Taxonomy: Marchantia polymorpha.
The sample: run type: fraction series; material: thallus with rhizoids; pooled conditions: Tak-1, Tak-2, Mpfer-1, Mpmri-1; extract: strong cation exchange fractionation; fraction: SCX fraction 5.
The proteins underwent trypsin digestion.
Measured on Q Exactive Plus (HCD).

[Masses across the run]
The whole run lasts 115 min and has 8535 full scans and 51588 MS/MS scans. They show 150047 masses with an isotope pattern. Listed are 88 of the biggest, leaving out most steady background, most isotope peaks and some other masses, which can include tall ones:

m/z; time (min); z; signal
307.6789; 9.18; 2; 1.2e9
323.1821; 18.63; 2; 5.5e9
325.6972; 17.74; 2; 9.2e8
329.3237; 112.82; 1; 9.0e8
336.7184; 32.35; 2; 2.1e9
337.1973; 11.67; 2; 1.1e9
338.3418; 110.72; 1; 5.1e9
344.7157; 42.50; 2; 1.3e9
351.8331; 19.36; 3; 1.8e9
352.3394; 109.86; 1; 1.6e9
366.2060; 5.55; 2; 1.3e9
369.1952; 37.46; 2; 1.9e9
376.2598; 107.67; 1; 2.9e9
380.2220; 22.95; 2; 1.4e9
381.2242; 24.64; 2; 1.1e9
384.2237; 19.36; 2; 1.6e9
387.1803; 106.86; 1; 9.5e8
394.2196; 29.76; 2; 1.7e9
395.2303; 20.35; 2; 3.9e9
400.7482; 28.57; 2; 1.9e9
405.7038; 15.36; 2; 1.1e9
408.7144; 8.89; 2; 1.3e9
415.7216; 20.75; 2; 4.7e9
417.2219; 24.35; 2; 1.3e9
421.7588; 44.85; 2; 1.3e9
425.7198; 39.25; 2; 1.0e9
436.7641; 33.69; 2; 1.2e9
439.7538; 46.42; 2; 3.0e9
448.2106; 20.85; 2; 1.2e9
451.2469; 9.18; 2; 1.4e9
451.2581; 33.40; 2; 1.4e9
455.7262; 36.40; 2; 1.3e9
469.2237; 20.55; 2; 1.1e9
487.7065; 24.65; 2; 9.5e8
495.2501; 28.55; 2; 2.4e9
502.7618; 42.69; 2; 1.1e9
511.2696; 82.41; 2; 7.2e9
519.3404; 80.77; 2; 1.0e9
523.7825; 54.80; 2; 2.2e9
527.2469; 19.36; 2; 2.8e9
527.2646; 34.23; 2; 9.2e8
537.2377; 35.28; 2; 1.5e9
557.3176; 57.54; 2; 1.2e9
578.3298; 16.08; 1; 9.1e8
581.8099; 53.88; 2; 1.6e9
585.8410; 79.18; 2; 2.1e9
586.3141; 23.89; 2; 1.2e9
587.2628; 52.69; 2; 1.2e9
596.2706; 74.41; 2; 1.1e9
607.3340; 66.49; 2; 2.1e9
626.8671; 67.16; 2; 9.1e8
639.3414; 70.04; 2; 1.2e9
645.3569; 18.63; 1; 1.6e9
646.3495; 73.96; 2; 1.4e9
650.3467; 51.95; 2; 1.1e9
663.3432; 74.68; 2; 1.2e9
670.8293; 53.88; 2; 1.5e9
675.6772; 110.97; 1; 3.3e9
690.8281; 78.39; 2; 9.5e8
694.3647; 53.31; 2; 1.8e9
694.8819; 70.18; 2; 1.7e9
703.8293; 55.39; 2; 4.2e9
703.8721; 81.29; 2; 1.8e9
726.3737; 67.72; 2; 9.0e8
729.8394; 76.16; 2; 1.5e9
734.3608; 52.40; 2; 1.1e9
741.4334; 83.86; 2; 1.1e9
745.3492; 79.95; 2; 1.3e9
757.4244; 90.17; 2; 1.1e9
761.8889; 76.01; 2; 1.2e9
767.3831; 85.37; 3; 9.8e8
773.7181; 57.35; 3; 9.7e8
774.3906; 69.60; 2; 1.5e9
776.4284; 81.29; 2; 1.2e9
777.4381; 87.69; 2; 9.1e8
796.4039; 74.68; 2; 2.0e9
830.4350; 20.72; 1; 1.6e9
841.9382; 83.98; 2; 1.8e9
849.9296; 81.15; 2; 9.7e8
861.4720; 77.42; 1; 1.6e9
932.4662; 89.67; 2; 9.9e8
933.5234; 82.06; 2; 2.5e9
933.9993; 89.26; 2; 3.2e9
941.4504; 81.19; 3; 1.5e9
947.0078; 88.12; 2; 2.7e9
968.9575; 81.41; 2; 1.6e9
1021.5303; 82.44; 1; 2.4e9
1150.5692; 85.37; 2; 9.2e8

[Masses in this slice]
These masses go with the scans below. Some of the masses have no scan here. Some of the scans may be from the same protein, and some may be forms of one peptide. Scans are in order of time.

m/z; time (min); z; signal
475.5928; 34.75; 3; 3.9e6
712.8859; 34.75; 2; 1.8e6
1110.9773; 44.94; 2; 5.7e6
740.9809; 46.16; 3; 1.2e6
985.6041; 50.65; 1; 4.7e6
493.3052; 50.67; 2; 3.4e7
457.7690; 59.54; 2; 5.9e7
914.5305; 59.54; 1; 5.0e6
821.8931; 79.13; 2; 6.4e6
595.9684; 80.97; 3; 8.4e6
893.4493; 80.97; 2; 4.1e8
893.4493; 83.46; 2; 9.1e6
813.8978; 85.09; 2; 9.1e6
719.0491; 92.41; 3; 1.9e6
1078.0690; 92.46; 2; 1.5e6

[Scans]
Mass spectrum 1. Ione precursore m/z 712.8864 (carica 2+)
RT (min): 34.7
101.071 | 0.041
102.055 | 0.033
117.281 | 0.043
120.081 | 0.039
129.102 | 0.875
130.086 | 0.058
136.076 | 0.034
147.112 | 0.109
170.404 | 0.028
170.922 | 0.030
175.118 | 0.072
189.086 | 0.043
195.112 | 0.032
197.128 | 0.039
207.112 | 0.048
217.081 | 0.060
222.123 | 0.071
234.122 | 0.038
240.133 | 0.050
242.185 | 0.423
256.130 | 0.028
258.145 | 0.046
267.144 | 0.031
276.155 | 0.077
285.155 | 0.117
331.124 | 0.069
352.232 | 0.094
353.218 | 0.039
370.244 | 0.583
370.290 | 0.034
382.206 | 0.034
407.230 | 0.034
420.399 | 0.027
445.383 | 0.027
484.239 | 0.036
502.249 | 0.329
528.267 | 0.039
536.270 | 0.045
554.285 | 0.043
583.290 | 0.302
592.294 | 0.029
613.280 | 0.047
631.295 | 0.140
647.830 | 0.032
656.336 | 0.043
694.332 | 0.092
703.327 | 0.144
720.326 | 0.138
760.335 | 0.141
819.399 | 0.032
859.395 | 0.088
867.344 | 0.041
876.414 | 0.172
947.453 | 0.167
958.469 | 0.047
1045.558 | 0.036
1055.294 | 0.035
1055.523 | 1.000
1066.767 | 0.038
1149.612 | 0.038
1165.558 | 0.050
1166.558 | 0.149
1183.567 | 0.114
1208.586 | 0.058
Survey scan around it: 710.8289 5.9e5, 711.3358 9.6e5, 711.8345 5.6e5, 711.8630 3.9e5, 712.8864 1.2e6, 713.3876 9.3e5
Peptide: LKQPVVEEPEEK
Assignment confidence: 0.99
Not ruled out: n/a
From: Uncharacterized protein (AXG93_723s1190, A0A176VCH2)
Interpreted peaks:
147.112	y1
276.155	y2
502.249	y4
631.295	y5
760.335	y6
859.395	y7
958.469	y8
1055.523	y9
528.267	y9 2+
592.294	y10 2+
656.336	y11 2+
242.185	b2
370.244	b3
1149.612	b10
129.102	y1-H2O
130.086	y1-NH3
258.145	y2-H2O
484.239	y4-H2O
613.280	y5-H2O
1166.558	y10-NH3
583.290	y10-H2O 2+
647.830	y11-NH3 2+
352.232	b3-H2O
353.218	b3-NH3
197.128	internal-PV
101.071	Q immonium
102.055	E immonium

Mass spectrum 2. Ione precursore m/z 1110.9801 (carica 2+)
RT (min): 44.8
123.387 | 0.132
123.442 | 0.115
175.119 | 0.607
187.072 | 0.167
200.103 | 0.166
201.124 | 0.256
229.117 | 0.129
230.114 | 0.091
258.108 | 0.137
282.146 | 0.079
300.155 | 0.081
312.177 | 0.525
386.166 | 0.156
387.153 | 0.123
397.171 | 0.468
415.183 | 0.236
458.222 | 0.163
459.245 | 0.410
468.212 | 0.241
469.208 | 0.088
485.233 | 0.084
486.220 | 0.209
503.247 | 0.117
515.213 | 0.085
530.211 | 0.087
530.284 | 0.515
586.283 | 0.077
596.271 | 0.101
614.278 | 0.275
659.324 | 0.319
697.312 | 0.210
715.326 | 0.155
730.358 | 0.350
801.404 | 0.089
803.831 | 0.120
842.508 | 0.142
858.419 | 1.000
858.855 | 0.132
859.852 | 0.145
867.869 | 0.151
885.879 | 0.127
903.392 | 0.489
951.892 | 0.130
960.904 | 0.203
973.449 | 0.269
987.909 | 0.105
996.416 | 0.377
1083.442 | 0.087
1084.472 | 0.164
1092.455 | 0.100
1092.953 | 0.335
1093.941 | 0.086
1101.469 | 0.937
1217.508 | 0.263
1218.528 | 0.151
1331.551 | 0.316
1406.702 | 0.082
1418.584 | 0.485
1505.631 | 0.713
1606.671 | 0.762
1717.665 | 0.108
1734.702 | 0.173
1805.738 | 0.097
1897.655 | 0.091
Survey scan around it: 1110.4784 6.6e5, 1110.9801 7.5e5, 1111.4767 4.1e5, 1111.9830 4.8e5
Peptide: EVADAQTSSNDEDGAAEAFHR with an M+1 precursor
Assignment confidence: 0.99
Not ruled out: n/a
From: Uncharacterized protein (AXG93_3884s1220, A0A176WC84)
Interpreted peaks:
175.119	y1
312.177	y2
459.245	y3
530.284	y4
659.324	y5
730.358	y6
801.404	y7
858.419	y8
973.449	y9
1217.508	y11
1331.551	y12
1418.584	y13
1505.631	y14
1606.671	y15
803.831	y15 2+
1734.702	y16
867.869	y16 2+
1805.738	y17
903.392	y17 2+
960.904	y18 2+
996.416	y19 2+
229.117	b2
300.155	b3
415.183	b4
486.220	b5
614.278	b6
715.326	b7
1084.472	y10-H2O
858.855	y16-H2O 2+
951.892	y18-H2O 2+
987.909	y19-NH3 2+
282.146	b3-H2O
397.171	b4-H2O
468.212	b5-H2O
596.271	b6-H2O
697.312	b7-H2O
201.124	a2
458.222	a5
586.283	a6
1101.469	prec-H2O 2+
187.072	internal-AD
200.103	internal-AQ
230.114	internal-QT
258.108	internal-ADA
386.166	internal-ADAQ

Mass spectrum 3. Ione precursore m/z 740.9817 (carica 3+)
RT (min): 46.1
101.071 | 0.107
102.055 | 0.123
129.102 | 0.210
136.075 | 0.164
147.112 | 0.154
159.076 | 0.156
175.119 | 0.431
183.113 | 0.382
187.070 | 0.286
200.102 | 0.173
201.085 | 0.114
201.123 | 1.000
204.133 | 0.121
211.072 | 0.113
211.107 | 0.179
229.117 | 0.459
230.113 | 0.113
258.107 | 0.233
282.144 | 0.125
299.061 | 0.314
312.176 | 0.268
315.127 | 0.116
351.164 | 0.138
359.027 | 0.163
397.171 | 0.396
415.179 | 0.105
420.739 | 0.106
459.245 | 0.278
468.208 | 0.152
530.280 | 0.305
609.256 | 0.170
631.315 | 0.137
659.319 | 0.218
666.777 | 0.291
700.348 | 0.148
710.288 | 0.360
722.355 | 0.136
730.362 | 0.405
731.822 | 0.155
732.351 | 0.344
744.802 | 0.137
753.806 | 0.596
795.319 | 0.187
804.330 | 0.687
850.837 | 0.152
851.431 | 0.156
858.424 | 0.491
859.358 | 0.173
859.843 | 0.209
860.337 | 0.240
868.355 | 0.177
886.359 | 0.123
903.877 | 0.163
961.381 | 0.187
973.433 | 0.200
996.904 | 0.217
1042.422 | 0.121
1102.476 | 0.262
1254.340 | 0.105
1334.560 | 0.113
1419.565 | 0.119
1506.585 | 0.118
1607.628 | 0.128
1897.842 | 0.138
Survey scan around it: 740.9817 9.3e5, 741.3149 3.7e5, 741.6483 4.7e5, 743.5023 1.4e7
Peptide: EVADAQTSSN(+0.98)DEDGAAEAFHR
Assignment confidence: 0.98
Not ruled out: n/a
From: Uncharacterized protein (AXG93_3884s1220, A0A176WC84)
Interpreted peaks:
175.119	y1
312.176	y2
459.245	y3
530.280	y4
659.319	y5
730.362	y6
858.424	y8
973.433	y9
1102.476	y10
609.256	y11 2+
666.777	y12 2+
1419.565	y13
710.288	y13 2+
1506.585	y14
753.806	y14 2+
1607.628	y15
804.330	y15 2+
868.355	y16 2+
903.877	y17 2+
961.381	y18 2+
996.904	y19 2+
229.117	b2
415.179	b4
744.802	y14-H2O 2+
795.319	y15-H2O 2+
859.358	y16-H2O 2+
859.843	y16-NH3 2+
211.107	b2-H2O
282.144	b3-H2O
397.171	b4-H2O
468.208	b5-H2O
102.055	a1
201.123	a2
159.076	internal-AD-CO
187.070	internal-AD
200.102	internal-AQ
201.085	internal-AE
230.113	internal-QT
258.107	internal-ADA
315.127	internal-DAQ
101.071	Q immonium
860.337	y16-NH3 2+ isotope

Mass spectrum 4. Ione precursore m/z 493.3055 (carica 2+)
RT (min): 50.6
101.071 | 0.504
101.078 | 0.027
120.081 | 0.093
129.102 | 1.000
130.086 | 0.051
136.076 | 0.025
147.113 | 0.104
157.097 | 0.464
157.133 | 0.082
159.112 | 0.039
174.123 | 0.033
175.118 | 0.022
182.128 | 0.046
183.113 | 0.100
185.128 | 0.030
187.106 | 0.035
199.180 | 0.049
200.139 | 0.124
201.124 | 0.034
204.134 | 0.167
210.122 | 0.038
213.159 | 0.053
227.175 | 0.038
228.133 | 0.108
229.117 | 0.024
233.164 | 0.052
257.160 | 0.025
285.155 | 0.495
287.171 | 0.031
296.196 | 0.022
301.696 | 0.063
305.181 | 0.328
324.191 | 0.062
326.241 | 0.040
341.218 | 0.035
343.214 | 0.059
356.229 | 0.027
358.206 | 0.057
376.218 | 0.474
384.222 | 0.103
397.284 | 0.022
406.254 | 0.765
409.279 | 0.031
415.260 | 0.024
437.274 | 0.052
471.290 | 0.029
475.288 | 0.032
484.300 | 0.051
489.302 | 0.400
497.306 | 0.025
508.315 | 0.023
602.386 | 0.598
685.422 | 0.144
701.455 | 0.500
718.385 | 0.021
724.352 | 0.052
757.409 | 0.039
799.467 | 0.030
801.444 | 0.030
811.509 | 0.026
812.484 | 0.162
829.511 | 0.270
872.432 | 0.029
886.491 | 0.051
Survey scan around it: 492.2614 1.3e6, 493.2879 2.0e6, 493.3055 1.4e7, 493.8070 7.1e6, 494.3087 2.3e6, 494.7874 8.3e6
Peptide: GVQVIIATGK
Assignment confidence: 0.99
Not ruled out: n/a
From: Uncharacterized protein (AXG93_3884s1220, A0A176WC84)
Interpreted peaks:
147.113	y1
204.134	y2
305.181	y3
376.218	y4
489.302	y5
602.386	y6
301.696	y6 2+
701.455	y7
829.511	y8
415.260	y8 2+
157.097	b2
285.155	b3
384.222	b4
497.306	b5
130.086	y1-NH3
187.106	y2-NH3
287.171	y3-H2O
358.206	y4-H2O
471.290	y5-H2O
811.509	y8-H2O
812.484	y8-NH3
406.254	y8-H2O 2+
129.102	a2
257.160	a3
356.229	a4
484.300	prec-H2O 2+
157.133	internal-IA-CO
185.128	internal-IA
199.180	internal-II-CO
200.139	internal-VQ-CO
213.159	internal-VI
227.175	internal-II
228.133	internal-VQ
326.241	internal-VII
341.218	internal-QVI
101.071	Q immonium

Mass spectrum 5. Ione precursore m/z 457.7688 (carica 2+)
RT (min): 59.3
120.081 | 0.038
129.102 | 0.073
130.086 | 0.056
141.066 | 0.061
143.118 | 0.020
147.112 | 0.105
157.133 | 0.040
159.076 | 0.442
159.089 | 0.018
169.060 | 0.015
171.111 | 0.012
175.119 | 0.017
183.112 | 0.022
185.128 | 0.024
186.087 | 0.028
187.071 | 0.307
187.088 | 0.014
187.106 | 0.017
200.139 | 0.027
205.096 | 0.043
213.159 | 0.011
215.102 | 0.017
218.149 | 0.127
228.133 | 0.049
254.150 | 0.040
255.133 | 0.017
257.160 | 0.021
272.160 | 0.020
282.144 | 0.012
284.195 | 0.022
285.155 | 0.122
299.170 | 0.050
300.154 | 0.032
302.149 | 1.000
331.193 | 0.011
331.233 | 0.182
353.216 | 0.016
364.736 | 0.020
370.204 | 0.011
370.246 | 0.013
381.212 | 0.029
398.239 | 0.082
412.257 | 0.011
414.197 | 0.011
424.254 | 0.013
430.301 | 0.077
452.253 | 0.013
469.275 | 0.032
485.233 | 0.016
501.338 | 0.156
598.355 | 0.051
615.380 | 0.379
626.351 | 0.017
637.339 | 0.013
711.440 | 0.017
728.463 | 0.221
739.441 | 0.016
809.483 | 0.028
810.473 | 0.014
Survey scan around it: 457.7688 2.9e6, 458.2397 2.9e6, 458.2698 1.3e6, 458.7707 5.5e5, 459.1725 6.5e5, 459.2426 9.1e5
Peptide: DALNAVLAK
Assignment confidence: 0.99
Not ruled out: n/a
From: Uncharacterized protein (AXG93_3884s1220, A0A176WC84)
Interpreted peaks:
147.112	y1
218.149	y2
331.233	y3
430.301	y4
501.338	y5
615.380	y6
728.463	y7
364.736	y7 2+
187.071	b2
300.154	b3
414.197	b4
485.233	b5
129.102	y1-H2O
130.086	y1-NH3
200.139	y2-H2O
598.355	y6-NH3
711.440	y7-NH3
169.060	b2-H2O
282.144	b3-H2O
159.076	a2
272.160	a3
143.118	internal-AV-CO
157.133	internal-AL-CO
171.111	internal-AV
185.128	internal-AL
186.087	internal-NA
213.159	internal-VL
228.133	internal-LN
284.195	internal-AVL
285.155	internal-NAV
299.170	internal-ALN
370.204	internal-ALNA
398.239	internal-LNAV

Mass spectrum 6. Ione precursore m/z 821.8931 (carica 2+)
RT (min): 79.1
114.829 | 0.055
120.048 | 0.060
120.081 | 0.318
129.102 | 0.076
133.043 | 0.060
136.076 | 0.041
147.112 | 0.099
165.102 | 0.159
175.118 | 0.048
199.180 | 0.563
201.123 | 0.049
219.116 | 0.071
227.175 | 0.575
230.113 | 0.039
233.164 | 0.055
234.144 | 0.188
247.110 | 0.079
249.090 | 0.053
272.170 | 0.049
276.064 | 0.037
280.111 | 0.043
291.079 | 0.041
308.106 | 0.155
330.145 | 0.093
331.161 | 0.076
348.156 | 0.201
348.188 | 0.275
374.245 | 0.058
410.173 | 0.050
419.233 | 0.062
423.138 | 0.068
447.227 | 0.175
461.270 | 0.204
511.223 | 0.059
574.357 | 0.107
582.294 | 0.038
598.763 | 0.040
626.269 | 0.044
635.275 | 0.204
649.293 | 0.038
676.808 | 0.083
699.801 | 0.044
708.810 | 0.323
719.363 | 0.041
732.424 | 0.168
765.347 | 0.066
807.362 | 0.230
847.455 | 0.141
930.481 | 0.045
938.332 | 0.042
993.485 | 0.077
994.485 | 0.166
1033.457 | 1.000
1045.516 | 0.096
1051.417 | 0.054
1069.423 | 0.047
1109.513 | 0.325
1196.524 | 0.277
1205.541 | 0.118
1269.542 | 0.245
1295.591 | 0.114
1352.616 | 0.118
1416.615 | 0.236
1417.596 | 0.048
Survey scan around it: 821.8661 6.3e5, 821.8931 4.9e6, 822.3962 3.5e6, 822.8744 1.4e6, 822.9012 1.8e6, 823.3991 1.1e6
Peptide: ILFC(+57.02)DM(+15.99)DGTLLNSK
Assignment confidence: 0.99
Not ruled out: n/a
From: Uncharacterized protein (AXG93_3884s1220, A0A176WC84)
Interpreted peaks:
147.112	y1
234.144	y2
348.188	y3
461.270	y4
574.357	y5
732.424	y7
847.455	y8
994.485	y9
1109.513	y10
1269.542	y11
635.275	y11 2+
1416.615	y12
708.810	y12 2+
765.347	y13 2+
227.175	b2
374.245	b3
649.293	b5
1069.423	b9
1295.591	b11
129.102	y1-H2O
331.161	y3-NH3
930.481	y9-CH4SO
1045.516	y10-CH4SO
1205.541	y11-CH4SO
626.269	y11-H2O 2+
1352.616	y12-CH4SO
676.808	y12-CH4SO 2+
699.801	y12-H2O 2+
1051.417	b9-H2O
199.180	a2
276.064	internal-C(+57.02)D
280.111	internal-FC(+57.02)-CO
308.106	internal-FC(+57.02)
120.081	F immonium
133.043	C(cam) immonium

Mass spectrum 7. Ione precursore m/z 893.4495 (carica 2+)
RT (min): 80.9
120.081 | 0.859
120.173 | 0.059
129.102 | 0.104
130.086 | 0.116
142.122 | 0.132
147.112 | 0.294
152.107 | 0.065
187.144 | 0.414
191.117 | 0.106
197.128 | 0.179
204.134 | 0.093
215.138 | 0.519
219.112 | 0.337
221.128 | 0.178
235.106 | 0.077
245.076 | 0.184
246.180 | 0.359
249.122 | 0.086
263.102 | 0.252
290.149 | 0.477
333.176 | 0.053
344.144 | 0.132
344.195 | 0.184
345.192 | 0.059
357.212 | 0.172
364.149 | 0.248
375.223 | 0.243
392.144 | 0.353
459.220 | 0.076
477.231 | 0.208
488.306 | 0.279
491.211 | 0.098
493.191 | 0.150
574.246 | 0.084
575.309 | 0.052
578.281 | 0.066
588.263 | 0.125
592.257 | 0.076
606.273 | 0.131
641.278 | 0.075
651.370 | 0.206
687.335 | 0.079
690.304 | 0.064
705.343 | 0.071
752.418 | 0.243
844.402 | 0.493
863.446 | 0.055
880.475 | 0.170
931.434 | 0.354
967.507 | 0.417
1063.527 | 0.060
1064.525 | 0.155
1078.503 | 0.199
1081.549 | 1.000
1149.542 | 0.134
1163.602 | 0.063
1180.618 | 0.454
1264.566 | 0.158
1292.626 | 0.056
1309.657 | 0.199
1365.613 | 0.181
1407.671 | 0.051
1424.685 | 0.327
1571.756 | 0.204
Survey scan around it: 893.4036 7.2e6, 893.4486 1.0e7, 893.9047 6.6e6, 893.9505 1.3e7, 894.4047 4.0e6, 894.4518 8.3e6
Peptide: LTFDEVNSQTYLEVK
Assignment confidence: 0.99
Not ruled out: n/a
From: 33 kDa subunit of oxygen evolving system of photosystem II (AXG93_4295s1910, A0A176WD99)
Interpreted peaks:
147.112	y1
246.180	y2
375.223	y3
488.306	y4
651.370	y5
752.418	y6
880.475	y7
967.507	y8
1081.549	y9
1180.618	y10
1309.657	y11
1424.685	y12
1571.756	y13
215.138	b2
477.231	b4
606.273	b5
705.343	b6
129.102	y1-H2O
130.086	y1-NH3
357.212	y3-H2O
863.446	y7-NH3
1064.525	y9-NH3
1292.626	y11-NH3
1407.671	y12-NH3
197.128	b2-H2O
344.195	b3-H2O
459.220	b4-H2O
588.263	b5-H2O
687.335	b6-H2O
187.144	a2
578.281	a5
221.128	internal-TF-CO
235.106	internal-FD-CO
245.076	internal-DE
249.122	internal-TF
263.102	internal-FD
344.144	internal-DEV
364.149	internal-TFD
392.144	internal-FDE
491.211	internal-FDEV
493.191	internal-TFDE
120.081	F immonium

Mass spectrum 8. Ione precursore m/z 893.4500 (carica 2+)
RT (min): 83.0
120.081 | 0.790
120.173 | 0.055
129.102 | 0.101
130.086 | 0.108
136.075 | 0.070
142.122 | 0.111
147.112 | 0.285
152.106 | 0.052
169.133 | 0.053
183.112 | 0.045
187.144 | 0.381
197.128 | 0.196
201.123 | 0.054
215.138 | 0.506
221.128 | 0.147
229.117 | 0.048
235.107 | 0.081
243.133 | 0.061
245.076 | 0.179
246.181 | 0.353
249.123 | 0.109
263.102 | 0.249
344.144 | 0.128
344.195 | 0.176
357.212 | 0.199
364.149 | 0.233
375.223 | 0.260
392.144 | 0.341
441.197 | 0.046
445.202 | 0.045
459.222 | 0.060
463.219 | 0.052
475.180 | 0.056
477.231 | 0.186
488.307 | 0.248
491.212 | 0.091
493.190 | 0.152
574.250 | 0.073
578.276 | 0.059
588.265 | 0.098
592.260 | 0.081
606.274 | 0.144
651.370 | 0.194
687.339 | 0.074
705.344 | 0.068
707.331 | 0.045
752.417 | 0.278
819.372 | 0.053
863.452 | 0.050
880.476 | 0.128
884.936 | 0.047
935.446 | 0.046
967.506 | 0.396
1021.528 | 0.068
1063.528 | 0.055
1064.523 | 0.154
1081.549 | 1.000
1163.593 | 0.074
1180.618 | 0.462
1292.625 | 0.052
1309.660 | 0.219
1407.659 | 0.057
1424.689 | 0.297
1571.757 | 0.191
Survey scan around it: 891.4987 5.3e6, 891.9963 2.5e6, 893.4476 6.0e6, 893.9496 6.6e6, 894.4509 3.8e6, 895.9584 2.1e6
Same precursor as scan 7, but 2 min later. The peaks in common include that scan's y6, y7, y8, y9, y10, y11, y12 and y13.
Peptide: LTFDEVNSQTYLEVK
Assignment confidence: 0.99
Not ruled out: n/a
From: 33 kDa subunit of oxygen evolving system of photosystem II (AXG93_4295s1910, A0A176WD99)
Interpreted peaks:
147.112	y1
246.181	y2
375.223	y3
488.307	y4
651.370	y5
752.417	y6
880.476	y7
967.506	y8
1081.549	y9
1180.618	y10
1309.660	y11
1424.689	y12
1571.757	y13
215.138	b2
477.231	b4
606.274	b5
705.344	b6
129.102	y1-H2O
130.086	y1-NH3
357.212	y3-H2O
863.452	y7-NH3
1064.523	y9-NH3
1163.593	y10-NH3
1292.625	y11-NH3
1407.659	y12-NH3
197.128	b2-H2O
344.195	b3-H2O
459.222	b4-H2O
588.265	b5-H2O
687.339	b6-H2O
187.144	a2
884.936	prec-NH3 2+
201.123	internal-EV-CO
221.128	internal-TF-CO
229.117	internal-EV
235.107	internal-FD-CO
243.133	internal-LE
245.076	internal-DE
249.123	internal-TF
263.102	internal-FD
344.144	internal-DEV
364.149	internal-TFD
392.144	internal-FDE
491.212	internal-FDEV
493.190	internal-TFDE
120.081	F immonium
136.075	Y immonium

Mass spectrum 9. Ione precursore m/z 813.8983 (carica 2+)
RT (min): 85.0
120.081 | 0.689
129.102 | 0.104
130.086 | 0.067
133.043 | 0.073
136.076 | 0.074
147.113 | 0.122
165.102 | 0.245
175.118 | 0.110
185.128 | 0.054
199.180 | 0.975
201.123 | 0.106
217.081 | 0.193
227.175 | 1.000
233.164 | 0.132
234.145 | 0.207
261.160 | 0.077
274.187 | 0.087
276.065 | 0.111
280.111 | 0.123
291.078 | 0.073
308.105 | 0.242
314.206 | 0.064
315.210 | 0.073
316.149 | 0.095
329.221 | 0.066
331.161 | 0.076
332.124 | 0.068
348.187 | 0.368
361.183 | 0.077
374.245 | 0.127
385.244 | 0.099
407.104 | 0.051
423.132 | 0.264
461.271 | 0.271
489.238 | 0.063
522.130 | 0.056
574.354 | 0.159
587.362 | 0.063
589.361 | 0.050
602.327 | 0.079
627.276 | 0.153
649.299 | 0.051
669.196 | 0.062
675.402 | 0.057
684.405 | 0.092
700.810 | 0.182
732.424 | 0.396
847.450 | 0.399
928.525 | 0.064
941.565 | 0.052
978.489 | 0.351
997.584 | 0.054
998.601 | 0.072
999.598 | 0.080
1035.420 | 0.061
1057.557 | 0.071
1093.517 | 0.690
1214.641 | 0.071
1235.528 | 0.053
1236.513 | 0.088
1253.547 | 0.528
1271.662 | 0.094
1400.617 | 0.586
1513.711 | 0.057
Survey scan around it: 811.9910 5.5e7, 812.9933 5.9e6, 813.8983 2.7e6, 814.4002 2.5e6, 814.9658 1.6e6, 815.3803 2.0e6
Against scan 6, this peptide measures about 15.99 Da lighter. The peaks in common include that scan's b5, y1, y2, y3, y4, y5, y7 and y8. Shifted by that mass, divided by the ion's charge: that scan's y9 to 978.489, y10 to 1093.517, y11 to 1253.547, y11 2+ to 627.276, y12 to 1400.617.
Peptide: ILFC(+57.02)DMDGTLLNSK
Assignment confidence: 0.99
Not ruled out: n/a
From: Uncharacterized protein (AXG93_3884s1220, A0A176WC84)
Interpreted peaks:
147.113	y1
234.145	y2
348.187	y3
461.271	y4
574.354	y5
675.402	y6
732.424	y7
847.450	y8
978.489	y9
1093.517	y10
1253.547	y11
627.276	y11 2+
1400.617	y12
700.810	y12 2+
1513.711	y13
227.175	b2
374.245	b3
649.299	b5
129.102	y1-H2O
130.086	y1-NH3
331.161	y3-NH3
1235.528	y11-H2O
1236.513	y11-NH3
1035.420	b9-H2O
199.180	a2
233.164	internal-LF-CO
261.160	internal-LF
276.065	internal-C(+57.02)D
280.111	internal-FC(+57.02)-CO
308.105	internal-FC(+57.02)
385.244	internal-GTLL
407.104	internal-C(+57.02)DM
423.132	internal-FC(+57.02)D
522.130	internal-C(+57.02)DMD
120.081	F immonium
133.043	C(cam) immonium

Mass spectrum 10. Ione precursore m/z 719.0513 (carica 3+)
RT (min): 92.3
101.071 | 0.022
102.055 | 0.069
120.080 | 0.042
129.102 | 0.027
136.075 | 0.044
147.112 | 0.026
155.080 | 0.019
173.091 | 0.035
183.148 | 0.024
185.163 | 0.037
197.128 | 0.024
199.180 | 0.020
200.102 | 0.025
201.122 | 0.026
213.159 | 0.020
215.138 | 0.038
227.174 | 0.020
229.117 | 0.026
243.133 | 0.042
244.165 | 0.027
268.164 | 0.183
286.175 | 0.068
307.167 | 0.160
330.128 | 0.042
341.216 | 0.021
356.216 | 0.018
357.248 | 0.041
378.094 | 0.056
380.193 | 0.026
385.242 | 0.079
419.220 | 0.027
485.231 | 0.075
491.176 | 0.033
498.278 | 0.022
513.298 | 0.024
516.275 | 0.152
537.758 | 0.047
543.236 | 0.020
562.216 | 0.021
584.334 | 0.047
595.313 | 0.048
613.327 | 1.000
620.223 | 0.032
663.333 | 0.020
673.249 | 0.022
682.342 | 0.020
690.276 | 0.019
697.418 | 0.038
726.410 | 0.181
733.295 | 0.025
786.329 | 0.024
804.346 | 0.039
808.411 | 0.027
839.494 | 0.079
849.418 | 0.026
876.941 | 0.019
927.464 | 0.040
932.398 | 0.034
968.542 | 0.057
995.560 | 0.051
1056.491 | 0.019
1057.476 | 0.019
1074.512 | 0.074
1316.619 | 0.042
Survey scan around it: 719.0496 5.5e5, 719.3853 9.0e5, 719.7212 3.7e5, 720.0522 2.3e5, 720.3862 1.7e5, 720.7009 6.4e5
Peptide: ATLVQALDDM(+15.99)LEILPPGQSK
Assignment confidence: 0.99
Not ruled out: n/a
From: Uncharacterized protein (AXG93_3884s1220, A0A176WC84)
Interpreted peaks:
147.112	y1
419.220	y4
516.275	y5
613.327	y6
307.167	y6 2+
726.410	y7
839.494	y8
968.542	y9
173.091	b2
286.175	b3
385.242	b4
513.298	b5
584.334	b6
697.418	b7
927.464	b9
1074.512	b10
1316.619	b12
129.102	y1-H2O
595.313	y6-H2O
663.333	y12-H2O 2+
876.941	y16-H2O 2+
155.080	b2-H2O
268.164	b3-H2O
1056.491	b10-H2O
1057.476	b10-NH3
357.248	a4
185.163	internal-LV-CO
197.128	internal-TL-H2O
199.180	internal-IL-CO
200.102	internal-QA
201.122	internal-LD-CO
213.159	internal-LV
215.138	internal-TL
227.174	internal-IL
229.117	internal-LD
243.133	internal-LE
341.216	internal-LVQ
356.216	internal-LEI
378.094	internal-DDM(+15.99)
380.193	internal-PPGQ
491.176	internal-LDDM(+15.99)
101.071	Q immonium
102.055	E immonium

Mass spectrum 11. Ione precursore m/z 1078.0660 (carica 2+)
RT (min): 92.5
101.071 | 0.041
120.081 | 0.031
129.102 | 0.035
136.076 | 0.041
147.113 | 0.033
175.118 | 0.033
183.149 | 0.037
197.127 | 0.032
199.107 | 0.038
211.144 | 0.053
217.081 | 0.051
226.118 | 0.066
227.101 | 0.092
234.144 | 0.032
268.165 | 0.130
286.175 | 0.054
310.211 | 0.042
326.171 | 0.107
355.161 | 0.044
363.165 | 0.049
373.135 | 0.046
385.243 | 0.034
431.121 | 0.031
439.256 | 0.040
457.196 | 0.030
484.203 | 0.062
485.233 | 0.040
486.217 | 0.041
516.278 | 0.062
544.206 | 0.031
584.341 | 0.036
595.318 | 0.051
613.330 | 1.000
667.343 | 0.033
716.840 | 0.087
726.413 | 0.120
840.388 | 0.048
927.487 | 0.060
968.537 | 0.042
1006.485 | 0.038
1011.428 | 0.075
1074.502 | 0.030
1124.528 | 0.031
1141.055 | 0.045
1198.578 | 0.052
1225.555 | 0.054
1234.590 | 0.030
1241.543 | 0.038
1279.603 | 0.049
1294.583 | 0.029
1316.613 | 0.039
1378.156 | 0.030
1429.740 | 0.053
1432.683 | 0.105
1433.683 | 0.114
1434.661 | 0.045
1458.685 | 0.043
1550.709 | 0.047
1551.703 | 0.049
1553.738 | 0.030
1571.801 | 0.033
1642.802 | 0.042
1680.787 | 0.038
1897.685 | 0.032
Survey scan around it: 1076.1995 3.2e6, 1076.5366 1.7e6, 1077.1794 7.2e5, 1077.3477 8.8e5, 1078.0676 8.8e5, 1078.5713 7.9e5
Same neutral mass as scan 10, in a different charge state and at about the same time. The peaks in common include scan 10's b4, b6, b10, y1, y5, y6, y7 and y9.
Peptide: ATLVQALDDM(+15.99)LEILPPGQSK
Assignment confidence: 0.99
Not ruled out: n/a
From: Uncharacterized protein (AXG93_3884s1220, A0A176WC84)
Interpreted peaks:
147.113	y1
234.144	y2
516.278	y5
613.330	y6
726.413	y7
968.537	y9
1571.801	y14
286.175	b3
385.243	b4
584.341	b6
927.487	b9
1074.502	b10
1429.740	b13
129.102	y1-H2O
595.318	y6-H2O
268.165	b3-H2O
183.149	internal-LP-CO
211.144	internal-LP
101.071	Q immonium

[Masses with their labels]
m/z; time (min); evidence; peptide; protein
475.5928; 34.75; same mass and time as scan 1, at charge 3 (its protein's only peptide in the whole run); LKQPVVEEPEEK; Uncharacterized protein (A0A176VCH2) (rests on one peptide)
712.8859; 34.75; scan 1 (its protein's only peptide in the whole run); LKQPVVEEPEEK; Uncharacterized protein (A0A176VCH2) (rests on one peptide)
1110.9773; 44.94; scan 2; EVADAQTSSNDEDGAAEAFHR with an M+1 precursor; Uncharacterized protein (A0A176WC84)
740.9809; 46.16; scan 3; EVADAQTSSN(+0.98)DEDGAAEAFHR; Uncharacterized protein (A0A176WC84)
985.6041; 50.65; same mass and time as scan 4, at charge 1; GVQVIIATGK; Uncharacterized protein (A0A176WC84)
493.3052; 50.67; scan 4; GVQVIIATGK; Uncharacterized protein (A0A176WC84)
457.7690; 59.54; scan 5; DALNAVLAK; Uncharacterized protein (A0A176WC84)
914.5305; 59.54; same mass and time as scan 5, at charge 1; DALNAVLAK; Uncharacterized protein (A0A176WC84)
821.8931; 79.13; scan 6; ILFC(+57.02)DM(+15.99)DGTLLNSK; Uncharacterized protein (A0A176WC84)
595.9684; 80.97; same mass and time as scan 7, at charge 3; LTFDEVNSQTYLEVK; 33 kDa subunit of oxygen evolving system of photosystem II (A0A176WD99)
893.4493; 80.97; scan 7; LTFDEVNSQTYLEVK; 33 kDa subunit of oxygen evolving system of photosystem II (A0A176WD99)
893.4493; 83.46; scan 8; LTFDEVNSQTYLEVK; 33 kDa subunit of oxygen evolving system of photosystem II (A0A176WD99)
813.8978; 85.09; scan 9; ILFC(+57.02)DMDGTLLNSK; Uncharacterized protein (A0A176WC84)
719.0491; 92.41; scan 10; ATLVQALDDM(+15.99)LEILPPGQSK; Uncharacterized protein (A0A176WC84)
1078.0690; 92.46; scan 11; ATLVQALDDM(+15.99)LEILPPGQSK; Uncharacterized protein (A0A176WC84)

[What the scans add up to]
- Scans 2, 3, 4, 5, 6, 9, 10 and 11: 5 peptides of Uncharacterized protein (AXG93_3884s1220, A0A176WC84). These scans cover residues 307-320, 329-347, 524-543 and 592-612 of its 616 residues.